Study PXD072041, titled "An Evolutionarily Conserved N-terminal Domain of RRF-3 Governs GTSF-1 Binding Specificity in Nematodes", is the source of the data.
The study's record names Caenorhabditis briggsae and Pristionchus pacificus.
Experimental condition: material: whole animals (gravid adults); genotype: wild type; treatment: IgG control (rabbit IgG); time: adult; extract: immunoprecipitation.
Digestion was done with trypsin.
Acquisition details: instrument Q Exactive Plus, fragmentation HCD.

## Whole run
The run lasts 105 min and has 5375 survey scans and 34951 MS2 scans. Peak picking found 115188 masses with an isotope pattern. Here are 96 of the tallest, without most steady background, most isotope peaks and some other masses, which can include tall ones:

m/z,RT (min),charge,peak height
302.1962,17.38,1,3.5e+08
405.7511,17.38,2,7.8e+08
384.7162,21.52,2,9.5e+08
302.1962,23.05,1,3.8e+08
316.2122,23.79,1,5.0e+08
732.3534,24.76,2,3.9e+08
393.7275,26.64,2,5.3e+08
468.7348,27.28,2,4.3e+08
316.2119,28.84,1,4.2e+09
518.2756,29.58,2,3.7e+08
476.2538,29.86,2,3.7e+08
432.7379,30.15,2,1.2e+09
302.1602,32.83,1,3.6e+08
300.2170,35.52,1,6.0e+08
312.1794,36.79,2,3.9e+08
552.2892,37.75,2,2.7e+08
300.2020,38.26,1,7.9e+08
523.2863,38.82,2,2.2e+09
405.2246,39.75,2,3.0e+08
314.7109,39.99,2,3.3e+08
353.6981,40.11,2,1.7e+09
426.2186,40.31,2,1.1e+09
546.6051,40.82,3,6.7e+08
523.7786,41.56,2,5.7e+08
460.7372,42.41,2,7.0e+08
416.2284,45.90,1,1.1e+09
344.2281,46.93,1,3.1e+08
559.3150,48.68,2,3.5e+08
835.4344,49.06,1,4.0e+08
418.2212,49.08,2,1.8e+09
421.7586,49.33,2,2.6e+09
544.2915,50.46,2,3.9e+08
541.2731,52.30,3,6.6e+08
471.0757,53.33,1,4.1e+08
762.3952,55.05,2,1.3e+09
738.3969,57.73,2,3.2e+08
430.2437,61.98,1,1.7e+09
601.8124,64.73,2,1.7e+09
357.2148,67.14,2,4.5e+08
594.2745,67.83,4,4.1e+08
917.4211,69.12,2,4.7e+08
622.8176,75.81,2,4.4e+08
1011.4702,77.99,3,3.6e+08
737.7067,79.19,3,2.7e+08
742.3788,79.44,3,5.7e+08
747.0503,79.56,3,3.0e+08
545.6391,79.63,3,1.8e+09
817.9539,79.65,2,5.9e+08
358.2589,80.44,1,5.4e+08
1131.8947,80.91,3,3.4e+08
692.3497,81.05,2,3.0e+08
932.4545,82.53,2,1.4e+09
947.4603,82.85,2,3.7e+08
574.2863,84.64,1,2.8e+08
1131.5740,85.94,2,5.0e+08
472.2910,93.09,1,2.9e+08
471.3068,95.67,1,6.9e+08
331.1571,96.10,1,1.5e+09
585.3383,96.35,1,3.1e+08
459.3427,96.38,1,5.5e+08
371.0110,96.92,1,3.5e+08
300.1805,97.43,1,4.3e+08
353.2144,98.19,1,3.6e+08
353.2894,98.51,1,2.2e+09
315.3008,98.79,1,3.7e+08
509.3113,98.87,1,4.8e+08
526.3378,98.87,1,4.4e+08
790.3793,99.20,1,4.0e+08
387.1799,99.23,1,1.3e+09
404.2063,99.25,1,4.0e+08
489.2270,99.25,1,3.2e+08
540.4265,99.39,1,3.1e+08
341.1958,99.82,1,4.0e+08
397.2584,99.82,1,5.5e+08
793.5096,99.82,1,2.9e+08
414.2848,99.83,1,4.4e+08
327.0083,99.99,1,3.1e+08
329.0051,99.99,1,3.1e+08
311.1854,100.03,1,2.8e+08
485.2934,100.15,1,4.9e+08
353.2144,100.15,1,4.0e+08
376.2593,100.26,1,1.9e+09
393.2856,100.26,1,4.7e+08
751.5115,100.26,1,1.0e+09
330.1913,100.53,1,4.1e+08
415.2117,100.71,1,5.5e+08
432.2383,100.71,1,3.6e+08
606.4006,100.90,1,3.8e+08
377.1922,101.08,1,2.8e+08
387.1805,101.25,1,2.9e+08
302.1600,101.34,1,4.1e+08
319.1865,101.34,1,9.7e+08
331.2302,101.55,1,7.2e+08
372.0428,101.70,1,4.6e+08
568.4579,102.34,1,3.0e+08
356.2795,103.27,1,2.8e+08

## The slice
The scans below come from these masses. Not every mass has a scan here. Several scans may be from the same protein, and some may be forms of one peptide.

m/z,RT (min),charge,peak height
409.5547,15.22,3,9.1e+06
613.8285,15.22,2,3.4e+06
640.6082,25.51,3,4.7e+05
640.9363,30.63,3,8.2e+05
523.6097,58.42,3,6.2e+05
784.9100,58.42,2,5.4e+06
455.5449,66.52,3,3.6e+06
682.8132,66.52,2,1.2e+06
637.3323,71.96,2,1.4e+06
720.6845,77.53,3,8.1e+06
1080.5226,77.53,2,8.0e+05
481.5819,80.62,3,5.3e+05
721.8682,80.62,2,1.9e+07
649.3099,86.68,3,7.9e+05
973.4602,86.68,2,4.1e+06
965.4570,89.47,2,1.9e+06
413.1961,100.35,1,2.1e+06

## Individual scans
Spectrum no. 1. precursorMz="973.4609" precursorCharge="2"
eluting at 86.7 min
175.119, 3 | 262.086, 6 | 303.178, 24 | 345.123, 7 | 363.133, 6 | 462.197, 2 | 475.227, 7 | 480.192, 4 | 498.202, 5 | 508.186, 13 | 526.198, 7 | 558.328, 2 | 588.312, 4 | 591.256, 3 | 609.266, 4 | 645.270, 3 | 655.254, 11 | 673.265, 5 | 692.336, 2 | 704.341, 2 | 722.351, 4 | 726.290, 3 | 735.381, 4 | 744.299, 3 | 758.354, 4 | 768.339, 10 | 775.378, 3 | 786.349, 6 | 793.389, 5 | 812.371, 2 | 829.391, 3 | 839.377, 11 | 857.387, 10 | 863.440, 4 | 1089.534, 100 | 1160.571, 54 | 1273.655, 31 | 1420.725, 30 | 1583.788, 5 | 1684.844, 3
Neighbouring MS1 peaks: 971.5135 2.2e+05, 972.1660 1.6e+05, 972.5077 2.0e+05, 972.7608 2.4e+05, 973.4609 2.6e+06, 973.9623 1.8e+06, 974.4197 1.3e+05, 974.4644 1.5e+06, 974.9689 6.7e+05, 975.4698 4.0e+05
Match: GGM[+15.9949]TYFLAPEQFLGDQR (prob. 0.99)
Source protein: Lam-2 (WBGene00276112, A0A2A6CR85, Pristionchus pacificus)
Identified fragments: 175.119 -> y1+, 303.178 -> y2+, 475.227 -> y4+, 588.312 -> y5+, 735.381 -> y6+, 863.440 -> y7+, 1089.534 -> y9+, 1160.571 -> y10+, 1273.655 -> y11+, 1420.725 -> y12+, 1583.788 -> y13+, 1684.844 -> y14+, 262.086 -> b3+, 363.133 -> b4+, 526.198 -> b5+, 673.265 -> b6+, 786.349 -> b7+, 857.387 -> b8+, 345.123 -> b4-H2O+, 462.197 -> b5-CH4SO+, 508.186 -> b5-H2O+, 609.266 -> b6-CH4SO+, 655.254 -> b6-H2O+, 722.351 -> b7-CH4SO+, 768.339 -> b7-H2O+, 793.389 -> b8-CH4SO+, 839.377 -> b8-H2O+, 498.202 -> a5+, 645.270 -> a6+, 758.354 -> a7+, 829.391 -> a8+

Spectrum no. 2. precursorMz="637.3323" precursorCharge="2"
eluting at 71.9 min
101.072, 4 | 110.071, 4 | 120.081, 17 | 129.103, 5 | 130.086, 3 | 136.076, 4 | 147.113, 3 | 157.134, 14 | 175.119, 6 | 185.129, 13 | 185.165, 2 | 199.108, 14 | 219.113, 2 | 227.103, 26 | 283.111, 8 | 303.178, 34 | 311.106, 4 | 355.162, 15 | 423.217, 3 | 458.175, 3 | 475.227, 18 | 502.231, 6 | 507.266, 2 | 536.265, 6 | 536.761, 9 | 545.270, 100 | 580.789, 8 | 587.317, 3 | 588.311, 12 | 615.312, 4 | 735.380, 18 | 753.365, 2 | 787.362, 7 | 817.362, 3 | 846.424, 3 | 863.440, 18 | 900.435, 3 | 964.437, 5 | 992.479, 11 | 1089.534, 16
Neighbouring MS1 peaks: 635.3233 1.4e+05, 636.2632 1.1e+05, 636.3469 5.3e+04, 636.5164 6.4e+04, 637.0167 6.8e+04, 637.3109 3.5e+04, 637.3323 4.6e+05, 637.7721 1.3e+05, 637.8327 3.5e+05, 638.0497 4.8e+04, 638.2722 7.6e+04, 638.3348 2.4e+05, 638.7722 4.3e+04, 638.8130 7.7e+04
Against scan 1, this peptide measures about 672.26 Da lighter. The peaks in common include scan 1's y1+, y2+, y4+, y5+, y6+, y7+ and y9+. Shifted by that mass: that scan's b8+ to 185.129 (b2+ here).
Match: LAPEQFLGDQR (prob. 0.99)
Source protein: Lam-2 (WBGene00276112, A0A2A6CR85, Pristionchus pacificus)
Identified fragments: 175.119 -> y1+, 303.178 -> y2+, 475.227 -> y4+, 588.311 -> y5+, 735.380 -> y6+, 863.440 -> y7+, 992.479 -> y8+, 1089.534 -> y9+, 545.270 -> y9++, 580.789 -> y10++, 185.129 -> b2+, 423.217 -> y7-H2O++, 536.265 -> y9-H2O++, 536.761 -> y9-NH3++, 157.134 -> a2+, 199.108 -> int. PE-CO, 227.103 -> int. PE, 355.162 -> int. PEQ, 502.231 -> int. PEQF, 615.312 -> int. PEQFL, 101.072 -> immonium Q, 120.081 -> immonium F

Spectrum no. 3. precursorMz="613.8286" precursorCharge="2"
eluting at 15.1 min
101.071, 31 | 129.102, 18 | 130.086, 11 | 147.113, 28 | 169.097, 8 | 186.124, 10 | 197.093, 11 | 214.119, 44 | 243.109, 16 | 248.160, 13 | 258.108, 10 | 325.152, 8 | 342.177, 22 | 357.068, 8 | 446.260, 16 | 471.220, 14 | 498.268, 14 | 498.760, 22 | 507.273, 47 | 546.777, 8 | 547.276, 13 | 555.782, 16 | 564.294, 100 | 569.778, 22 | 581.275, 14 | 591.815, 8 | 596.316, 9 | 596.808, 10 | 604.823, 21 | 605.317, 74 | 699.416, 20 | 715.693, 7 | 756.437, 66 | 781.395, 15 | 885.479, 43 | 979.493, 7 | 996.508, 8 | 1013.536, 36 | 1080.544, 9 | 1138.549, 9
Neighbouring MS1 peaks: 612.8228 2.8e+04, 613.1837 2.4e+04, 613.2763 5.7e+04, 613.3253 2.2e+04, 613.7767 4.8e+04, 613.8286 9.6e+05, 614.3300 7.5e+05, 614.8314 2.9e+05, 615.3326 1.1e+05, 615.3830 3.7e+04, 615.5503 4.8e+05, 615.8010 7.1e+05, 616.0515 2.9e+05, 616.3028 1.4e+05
Match: VNQEGPRPTTK (prob. 0.99)
Source protein: Lam-2 (WBGene00276112, A0A2A6CR85, Pristionchus pacificus)
Identified fragments: 147.113 -> y1+, 248.160 -> y2+, 446.260 -> y4+, 699.416 -> y6+, 756.437 -> y7+, 885.479 -> y8+, 1013.536 -> y9+, 507.273 -> y9++, 564.294 -> y10++, 214.119 -> b2+, 342.177 -> b3+, 471.220 -> b4+, 781.395 -> b7+, 979.493 -> b9+, 1080.544 -> b10+, 129.102 -> y1-H2O+, 130.086 -> y1-NH3+, 996.508 -> y9-NH3+, 498.268 -> y9-H2O++, 498.760 -> y9-NH3++, 555.782 -> y10-NH3++, 197.093 -> b2-NH3+, 325.152 -> b3-NH3+, 186.124 -> a2+, 604.823 -> p-H2O++, 605.317 -> p-NH3++, 243.109 -> int. NQ, 258.108 -> int. QE, 101.071 -> immonium Q

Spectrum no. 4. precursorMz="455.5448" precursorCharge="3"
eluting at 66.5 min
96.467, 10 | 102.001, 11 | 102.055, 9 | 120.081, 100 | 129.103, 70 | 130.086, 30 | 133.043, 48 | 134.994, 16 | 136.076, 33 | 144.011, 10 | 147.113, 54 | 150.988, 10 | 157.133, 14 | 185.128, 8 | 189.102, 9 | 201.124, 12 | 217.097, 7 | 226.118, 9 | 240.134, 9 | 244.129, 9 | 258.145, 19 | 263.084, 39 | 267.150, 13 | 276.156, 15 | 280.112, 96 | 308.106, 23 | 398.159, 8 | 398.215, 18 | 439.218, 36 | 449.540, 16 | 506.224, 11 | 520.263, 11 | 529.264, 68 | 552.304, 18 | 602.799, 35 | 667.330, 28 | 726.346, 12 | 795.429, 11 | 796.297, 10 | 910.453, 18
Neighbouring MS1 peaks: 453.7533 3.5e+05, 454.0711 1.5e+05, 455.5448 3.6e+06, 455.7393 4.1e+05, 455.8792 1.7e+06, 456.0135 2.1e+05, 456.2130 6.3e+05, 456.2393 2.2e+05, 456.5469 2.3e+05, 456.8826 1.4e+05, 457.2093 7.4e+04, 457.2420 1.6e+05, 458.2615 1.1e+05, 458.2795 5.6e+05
Match: C[+57.0215]FFDKDLYEK (prob. 0.99)
Source protein: Lam-2 (WBGene00276112, A0A2A6CR85, Pristionchus pacificus)
Identified fragments: 147.113 -> y1+, 276.156 -> y2+, 439.218 -> y3+, 552.304 -> y4+, 667.330 -> y5+, 795.429 -> y6+, 398.215 -> y6++, 910.453 -> y7+, 529.264 -> y8++, 602.799 -> y9++, 308.106 -> b2+, 129.103 -> y1-H2O+, 130.086 -> y1-NH3+, 258.145 -> y2-H2O+, 520.263 -> y8-H2O++, 796.297 -> b6-NH3+, 398.159 -> b6-H2O++, 133.043 -> a1+, 280.112 -> a2+, 449.540 -> p-H2O+++, 244.129 -> int. DK, 506.224 -> int. FDKD, 102.055 -> immonium E, 120.081 -> immonium F, 136.076 -> immonium Y

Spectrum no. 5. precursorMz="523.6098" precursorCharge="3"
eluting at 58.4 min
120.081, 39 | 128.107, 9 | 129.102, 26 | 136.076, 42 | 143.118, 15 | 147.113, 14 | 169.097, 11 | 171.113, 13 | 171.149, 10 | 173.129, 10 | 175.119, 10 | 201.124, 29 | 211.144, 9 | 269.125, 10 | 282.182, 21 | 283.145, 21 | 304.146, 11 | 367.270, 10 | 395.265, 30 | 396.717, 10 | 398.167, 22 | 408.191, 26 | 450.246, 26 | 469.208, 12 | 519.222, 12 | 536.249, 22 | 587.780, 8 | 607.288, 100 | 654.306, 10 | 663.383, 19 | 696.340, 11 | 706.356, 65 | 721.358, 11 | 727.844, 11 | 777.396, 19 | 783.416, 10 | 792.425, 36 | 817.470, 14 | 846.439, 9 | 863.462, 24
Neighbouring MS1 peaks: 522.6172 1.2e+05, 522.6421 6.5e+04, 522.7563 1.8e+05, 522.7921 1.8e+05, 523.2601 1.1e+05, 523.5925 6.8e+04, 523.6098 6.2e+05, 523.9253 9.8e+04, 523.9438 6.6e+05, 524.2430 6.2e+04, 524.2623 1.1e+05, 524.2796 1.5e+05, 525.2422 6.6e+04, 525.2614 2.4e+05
Match: APILPGNEAVAQC[+57.0215]TK (prob. 0.98)
Source protein: Lam-2 (WBGene00276112, A0A2A6CR85, Pristionchus pacificus)
Identified fragments: 147.113 -> y1+, 408.191 -> y3+, 536.249 -> y4+, 607.288 -> y5+, 304.146 -> y5++, 706.356 -> y6+, 777.396 -> y7+, 587.780 -> y11++, 169.097 -> b2+, 282.182 -> b3+, 395.265 -> b4+, 663.383 -> b7+, 792.425 -> b8+, 863.462 -> b9+, 129.102 -> y1-H2O+, 519.222 -> y4-NH3+, 846.439 -> b9-NH3+, 367.270 -> a4+, 143.118 -> int. AV-CO, 171.113 -> int. AV, 211.144 -> int. PI, 269.125 -> int. PGN, 398.167 -> int. PGNE, 469.208 -> int. PGNEA

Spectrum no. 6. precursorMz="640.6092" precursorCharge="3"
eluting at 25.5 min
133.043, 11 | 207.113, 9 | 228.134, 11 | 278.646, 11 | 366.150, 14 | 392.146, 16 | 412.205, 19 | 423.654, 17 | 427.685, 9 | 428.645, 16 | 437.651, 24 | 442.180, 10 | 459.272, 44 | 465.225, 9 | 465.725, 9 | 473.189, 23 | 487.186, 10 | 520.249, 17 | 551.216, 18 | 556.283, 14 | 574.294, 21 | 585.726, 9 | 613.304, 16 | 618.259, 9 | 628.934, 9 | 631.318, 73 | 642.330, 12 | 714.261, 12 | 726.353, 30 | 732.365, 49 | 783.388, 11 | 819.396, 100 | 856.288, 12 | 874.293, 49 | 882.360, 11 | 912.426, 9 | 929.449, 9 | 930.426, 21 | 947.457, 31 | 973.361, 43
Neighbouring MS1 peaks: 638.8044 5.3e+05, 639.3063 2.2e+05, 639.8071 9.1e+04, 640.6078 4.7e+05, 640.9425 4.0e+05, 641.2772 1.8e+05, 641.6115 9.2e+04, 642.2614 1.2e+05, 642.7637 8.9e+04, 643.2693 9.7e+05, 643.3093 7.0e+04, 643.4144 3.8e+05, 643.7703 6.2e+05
Match: C[+57.0215]NGHASSC[+57.0215]VQSTGDGINR (prob. 0.90)
Source protein: Lam-2 (WBGene00276112, A0A2A6CR85, Pristionchus pacificus)
Identified fragments: 459.272 -> y4+, 574.294 -> y5+, 631.318 -> y6+, 732.365 -> y7+, 819.396 -> y8+, 947.457 -> y9+, 714.261 -> b7+, 874.293 -> b8+, 437.651 -> b8++, 973.361 -> b9+, 487.186 -> b9++, 551.216 -> b10++, 556.283 -> y5-H2O+, 278.646 -> y5-H2O++, 613.304 -> y6-H2O+, 929.449 -> y9-H2O+, 930.426 -> y9-NH3+, 465.225 -> y9-H2O++, 856.288 -> b8-H2O+, 428.645 -> b8-H2O++, 585.726 -> b11-H2O++, 133.043 -> a1+, 228.134 -> int. VQ, 465.725 -> y9-H2O++ M+1

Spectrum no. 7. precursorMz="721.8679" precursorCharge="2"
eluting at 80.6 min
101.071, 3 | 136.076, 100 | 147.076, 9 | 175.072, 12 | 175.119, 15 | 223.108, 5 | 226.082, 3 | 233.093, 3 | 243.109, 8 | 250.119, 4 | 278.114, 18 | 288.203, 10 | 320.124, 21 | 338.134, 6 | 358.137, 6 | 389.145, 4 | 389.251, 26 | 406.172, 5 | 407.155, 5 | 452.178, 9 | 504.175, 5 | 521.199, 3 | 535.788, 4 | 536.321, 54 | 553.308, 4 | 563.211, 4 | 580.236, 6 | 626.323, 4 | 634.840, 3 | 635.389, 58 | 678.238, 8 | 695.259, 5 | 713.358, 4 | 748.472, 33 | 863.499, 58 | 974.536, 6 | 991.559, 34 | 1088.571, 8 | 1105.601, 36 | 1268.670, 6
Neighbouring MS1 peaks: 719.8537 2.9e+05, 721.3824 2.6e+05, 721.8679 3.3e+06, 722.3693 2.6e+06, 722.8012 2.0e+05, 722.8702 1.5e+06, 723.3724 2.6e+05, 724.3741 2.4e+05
Match: SSYNQDIVFTLR (prob. 0.99)
Source protein: Lam-2 (WBGene00276112, A0A2A6CR85, Pristionchus pacificus)
Identified fragments: 175.119 -> y1+, 288.203 -> y2+, 389.251 -> y3+, 536.321 -> y4+, 635.389 -> y5+, 748.472 -> y6+, 863.499 -> y7+, 991.559 -> y8+, 1105.601 -> y9+, 553.308 -> y9++, 1268.670 -> y10+, 634.840 -> y10++, 175.072 -> b2+, 338.134 -> b3+, 452.178 -> b4+, 580.236 -> b5+, 695.259 -> b6+, 974.536 -> y8-NH3+, 1088.571 -> y9-NH3+, 626.323 -> y10-NH3++, 320.124 -> b3-H2O+, 563.211 -> b5-NH3+, 678.238 -> b6-NH3+, 147.076 -> a2+, 713.358 -> p-NH3++, 243.109 -> int. NQ, 250.119 -> int. YN-CO, 278.114 -> int. YN, 358.137 -> int. NQD, 406.172 -> int. YNQ, 521.199 -> int. YNQD, 101.071 -> immonium Q, 136.076 -> immonium Y

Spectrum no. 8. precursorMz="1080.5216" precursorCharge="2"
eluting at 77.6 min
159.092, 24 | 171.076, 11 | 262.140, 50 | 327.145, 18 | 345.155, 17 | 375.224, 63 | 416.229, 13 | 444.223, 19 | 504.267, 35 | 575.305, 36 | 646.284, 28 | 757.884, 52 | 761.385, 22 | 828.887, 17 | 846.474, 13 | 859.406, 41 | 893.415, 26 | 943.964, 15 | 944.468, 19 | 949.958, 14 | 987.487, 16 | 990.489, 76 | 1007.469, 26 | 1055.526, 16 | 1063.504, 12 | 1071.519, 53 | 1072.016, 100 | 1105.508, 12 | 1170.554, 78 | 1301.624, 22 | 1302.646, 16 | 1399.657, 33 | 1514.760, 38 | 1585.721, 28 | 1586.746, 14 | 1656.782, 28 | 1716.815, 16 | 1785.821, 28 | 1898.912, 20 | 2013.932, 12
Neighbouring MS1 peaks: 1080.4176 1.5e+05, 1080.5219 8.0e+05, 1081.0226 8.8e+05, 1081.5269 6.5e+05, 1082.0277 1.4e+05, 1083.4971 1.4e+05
Match: WSAVSDGRPVDTQWAELDK (prob. 0.99)
Source protein: Lam-2 (WBGene00276112, A0A2A6CR85, Pristionchus pacificus)
Identified fragments: 262.140 -> y2+, 375.224 -> y3+, 504.267 -> y4+, 575.305 -> y5+, 761.385 -> y6+, 990.489 -> y8+, 1105.508 -> y9+, 1301.624 -> y11+, 1514.760 -> y13+, 757.884 -> y13++, 1716.815 -> y15+, 943.964 -> y17++, 987.487 -> y18++, 345.155 -> b3+, 444.223 -> b4+, 646.284 -> b6+, 859.406 -> b8+, 1055.526 -> b10+, 1170.554 -> b11+, 1399.657 -> b13+, 1585.721 -> b14+, 1656.782 -> b15+, 828.887 -> b15++, 1785.821 -> b16+, 893.415 -> b16++, 1898.912 -> b17+, 949.958 -> b17++, 2013.932 -> b18+, 1007.469 -> b18++, 327.145 -> b3-H2O+, 416.229 -> a4+, 1071.519 -> p-H2O++, 1072.016 -> p-NH3++, 159.092 -> immonium W, 944.468 -> y17++ M+1

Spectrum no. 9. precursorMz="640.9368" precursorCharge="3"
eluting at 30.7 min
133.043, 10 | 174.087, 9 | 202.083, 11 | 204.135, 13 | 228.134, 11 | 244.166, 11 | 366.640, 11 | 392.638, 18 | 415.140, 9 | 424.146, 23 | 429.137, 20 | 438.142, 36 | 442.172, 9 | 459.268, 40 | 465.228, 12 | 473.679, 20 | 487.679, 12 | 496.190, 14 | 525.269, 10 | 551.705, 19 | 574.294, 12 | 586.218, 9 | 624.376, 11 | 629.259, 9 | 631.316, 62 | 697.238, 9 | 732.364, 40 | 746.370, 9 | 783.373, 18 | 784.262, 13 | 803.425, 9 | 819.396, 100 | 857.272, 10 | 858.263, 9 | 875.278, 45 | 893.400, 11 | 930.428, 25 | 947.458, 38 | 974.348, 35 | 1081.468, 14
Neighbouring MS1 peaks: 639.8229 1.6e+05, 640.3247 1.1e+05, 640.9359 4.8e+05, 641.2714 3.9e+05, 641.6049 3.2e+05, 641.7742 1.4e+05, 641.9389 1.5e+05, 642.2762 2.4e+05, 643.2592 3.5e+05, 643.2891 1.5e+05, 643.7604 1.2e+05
Against scan 6, this peptide measures about 0.98 Da heavier. The peaks in common include that scan's y4+, y5+, y6+, y7+, y8+ and y9+. Shifted by that mass, divided by the ion's charge: that scan's b8+ to 875.278, b8++ to 438.142, b9+ to 974.348, b9++ to 487.679, b10++ to 551.705.
Match: C[+57.0215]N[+0.9840]GHASSC[+57.0215]VQSTGDGINR (prob. 0.80)
Source protein: Lam-2 (WBGene00276112, A0A2A6CR85, Pristionchus pacificus), if the peptide is right
Identified fragments: 459.268 -> y4+, 574.294 -> y5+, 631.316 -> y6+, 732.364 -> y7+, 819.396 -> y8+, 947.458 -> y9+, 875.278 -> b8+, 438.142 -> b8++, 974.348 -> b9+, 487.679 -> b9++, 551.705 -> b10++, 930.428 -> y9-NH3+, 465.228 -> y9-H2O++, 697.238 -> b7-H2O+, 857.272 -> b8-H2O+, 429.137 -> b8-H2O++, 586.218 -> b11-H2O++, 133.043 -> a1+, 228.134 -> int. VQ

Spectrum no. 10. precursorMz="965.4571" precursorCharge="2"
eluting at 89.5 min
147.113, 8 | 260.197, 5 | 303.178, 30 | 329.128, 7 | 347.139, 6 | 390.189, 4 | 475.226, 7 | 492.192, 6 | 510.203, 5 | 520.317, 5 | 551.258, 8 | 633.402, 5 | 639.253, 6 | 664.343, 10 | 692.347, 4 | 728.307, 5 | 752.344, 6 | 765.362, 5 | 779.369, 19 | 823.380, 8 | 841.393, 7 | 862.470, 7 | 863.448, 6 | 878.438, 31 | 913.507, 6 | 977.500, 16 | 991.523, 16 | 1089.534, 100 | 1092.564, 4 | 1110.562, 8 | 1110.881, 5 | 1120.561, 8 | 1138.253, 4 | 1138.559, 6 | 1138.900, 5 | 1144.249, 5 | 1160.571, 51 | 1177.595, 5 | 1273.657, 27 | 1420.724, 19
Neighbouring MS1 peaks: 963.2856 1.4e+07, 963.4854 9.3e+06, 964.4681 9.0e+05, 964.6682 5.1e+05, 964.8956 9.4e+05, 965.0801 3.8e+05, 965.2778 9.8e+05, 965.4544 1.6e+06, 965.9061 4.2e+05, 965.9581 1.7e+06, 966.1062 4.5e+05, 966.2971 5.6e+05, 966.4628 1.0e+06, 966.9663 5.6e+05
Compared with scan 1, this peptide measures about 16.01 Da lighter. Recurring here: that scan's y2+, y4+, y9+, y10+, y11+ and y12+. Shifted by that mass: scan 1's b5+ to 510.203, b8+ to 841.393.
Match: GGMTYFLAPEQFLGDQR (prob. 0.90)
Source protein: Lam-2 (WBGene00276112, A0A2A6CR85, Pristionchus pacificus)
Identified fragments: 303.178 -> y2+, 475.226 -> y4+, 1089.534 -> y9+, 1160.571 -> y10+, 1273.657 -> y11+, 1420.724 -> y12+, 347.139 -> b4+, 510.203 -> b5+, 841.393 -> b8+, 329.128 -> b4-H2O+, 492.192 -> b5-H2O+, 752.344 -> b7-H2O+, 823.380 -> b8-H2O+

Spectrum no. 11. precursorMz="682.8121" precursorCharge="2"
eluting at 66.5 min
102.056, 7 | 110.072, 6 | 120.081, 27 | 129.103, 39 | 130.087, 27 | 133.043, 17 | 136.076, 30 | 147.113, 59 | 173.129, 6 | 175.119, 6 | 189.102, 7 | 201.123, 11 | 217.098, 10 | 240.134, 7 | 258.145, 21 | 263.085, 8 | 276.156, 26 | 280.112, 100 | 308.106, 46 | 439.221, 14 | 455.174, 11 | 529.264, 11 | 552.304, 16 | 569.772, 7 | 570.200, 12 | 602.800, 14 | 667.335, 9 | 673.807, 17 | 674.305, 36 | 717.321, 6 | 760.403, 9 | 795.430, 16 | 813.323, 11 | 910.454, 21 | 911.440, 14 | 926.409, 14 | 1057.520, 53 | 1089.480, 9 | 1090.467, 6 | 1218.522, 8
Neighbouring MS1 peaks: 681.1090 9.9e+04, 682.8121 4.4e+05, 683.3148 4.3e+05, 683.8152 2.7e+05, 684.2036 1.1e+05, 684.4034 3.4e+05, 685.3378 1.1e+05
Same neutral mass as scan 4, in a different charge state and at about the same time. Recurring here: that scan's y2+, y3+, y4+, y5+, y6+, y7+, y8++ and y9++.
Match: C[+57.0215]FFDKDLYEK (prob. 0.99)
Source protein: Lam-2 (WBGene00276112, A0A2A6CR85, Pristionchus pacificus)
Identified fragments: 147.113 -> y1+, 276.156 -> y2+, 439.221 -> y3+, 552.304 -> y4+, 667.335 -> y5+, 795.430 -> y6+, 910.454 -> y7+, 1057.520 -> y8+, 529.264 -> y8++, 602.800 -> y9++, 308.106 -> b2+, 455.174 -> b3+, 570.200 -> b4+, 813.323 -> b6+, 926.409 -> b7+, 1089.480 -> b8+, 1218.522 -> b9+, 129.103 -> y1-H2O+, 130.087 -> y1-NH3+, 258.145 -> y2-H2O+, 133.043 -> a1+, 280.112 -> a2+, 673.807 -> p-H2O++, 674.305 -> p-NH3++, 102.056 -> immonium E, 120.081 -> immonium F, 136.076 -> immonium Y

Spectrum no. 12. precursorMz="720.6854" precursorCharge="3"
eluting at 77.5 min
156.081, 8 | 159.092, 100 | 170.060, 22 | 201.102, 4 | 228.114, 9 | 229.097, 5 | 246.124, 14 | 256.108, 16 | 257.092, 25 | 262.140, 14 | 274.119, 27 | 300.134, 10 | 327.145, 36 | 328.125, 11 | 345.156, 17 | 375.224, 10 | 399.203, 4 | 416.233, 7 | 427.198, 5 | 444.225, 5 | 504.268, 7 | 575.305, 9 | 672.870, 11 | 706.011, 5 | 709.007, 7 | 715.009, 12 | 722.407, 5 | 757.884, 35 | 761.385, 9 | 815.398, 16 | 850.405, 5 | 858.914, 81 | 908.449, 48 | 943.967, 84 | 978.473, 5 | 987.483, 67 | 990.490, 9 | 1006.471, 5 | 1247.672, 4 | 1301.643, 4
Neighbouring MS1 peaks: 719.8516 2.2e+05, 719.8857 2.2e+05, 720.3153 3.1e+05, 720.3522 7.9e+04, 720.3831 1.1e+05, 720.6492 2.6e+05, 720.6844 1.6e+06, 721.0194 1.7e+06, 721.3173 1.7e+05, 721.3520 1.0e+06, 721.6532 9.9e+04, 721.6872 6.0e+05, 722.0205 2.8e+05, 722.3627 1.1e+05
Same neutral mass as scan 8, at another charge and at about the same time. Recurring here: that scan's y4+, y5+, y6+, y8+, y11+, y13++, y17++ and y18++.
Match: WSAVSDGRPVDTQWAELDK (prob. 0.99)
Source protein: Lam-2 (WBGene00276112, A0A2A6CR85, Pristionchus pacificus)
Identified fragments: 262.140 -> y2+, 375.224 -> y3+, 504.268 -> y4+, 575.305 -> y5+, 761.385 -> y6+, 990.490 -> y8+, 1301.643 -> y11+, 757.884 -> y13++, 815.398 -> y14++, 858.914 -> y15++, 908.449 -> y16++, 943.967 -> y17++, 987.483 -> y18++, 274.119 -> b2+, 345.156 -> b3+, 444.225 -> b4+, 850.405 -> y15-NH3++, 978.473 -> y18-H2O++, 256.108 -> b2-H2O+, 327.145 -> b3-H2O+, 246.124 -> a2+, 416.233 -> a4+, 715.009 -> p-NH3+++, 159.092 -> immonium W

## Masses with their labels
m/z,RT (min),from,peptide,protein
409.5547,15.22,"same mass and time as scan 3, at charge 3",VNQEGPRPTTK,Lam-2 (A0A2A6CR85)
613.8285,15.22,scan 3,VNQEGPRPTTK,Lam-2 (A0A2A6CR85)
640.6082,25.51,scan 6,C[+57.0215]NGHASSC[+57.0215]VQSTGDGINR,Lam-2 (A0A2A6CR85)
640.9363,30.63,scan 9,C[+57.0215]N[+0.9840]GHASSC[+57.0215]VQSTGDGINR (uncertain),"Lam-2 (A0A2A6CR85), if the peptide is right"
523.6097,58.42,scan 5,APILPGNEAVAQC[+57.0215]TK,Lam-2 (A0A2A6CR85)
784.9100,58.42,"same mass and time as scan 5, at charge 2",APILPGNEAVAQC[+57.0215]TK,Lam-2 (A0A2A6CR85)
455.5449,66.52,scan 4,C[+57.0215]FFDKDLYEK,Lam-2 (A0A2A6CR85)
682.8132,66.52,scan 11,C[+57.0215]FFDKDLYEK,Lam-2 (A0A2A6CR85)
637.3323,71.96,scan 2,LAPEQFLGDQR,Lam-2 (A0A2A6CR85)
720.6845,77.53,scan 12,WSAVSDGRPVDTQWAELDK,Lam-2 (A0A2A6CR85)
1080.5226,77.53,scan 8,WSAVSDGRPVDTQWAELDK,Lam-2 (A0A2A6CR85)
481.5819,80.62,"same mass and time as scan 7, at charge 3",SSYNQDIVFTLR,Lam-2 (A0A2A6CR85)
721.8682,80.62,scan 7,SSYNQDIVFTLR,Lam-2 (A0A2A6CR85)
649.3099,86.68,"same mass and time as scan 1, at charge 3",GGM[+15.9949]TYFLAPEQFLGDQR,Lam-2 (A0A2A6CR85)
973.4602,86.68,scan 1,GGM[+15.9949]TYFLAPEQFLGDQR,Lam-2 (A0A2A6CR85)
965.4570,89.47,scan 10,GGMTYFLAPEQFLGDQR,Lam-2 (A0A2A6CR85)
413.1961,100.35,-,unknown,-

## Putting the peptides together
- Scans 1, 2, 3, 4, 5, 6, 7, 8, 10, 11 and 12: 8 peptides of Lam-2 (WBGene00276112, A0A2A6CR85, Pristionchus pacificus). These scans cover residues 196-210, 291-308, 357-366, 535-553 and 562-601 of its 1614 residues. Scan 9 may belong here too.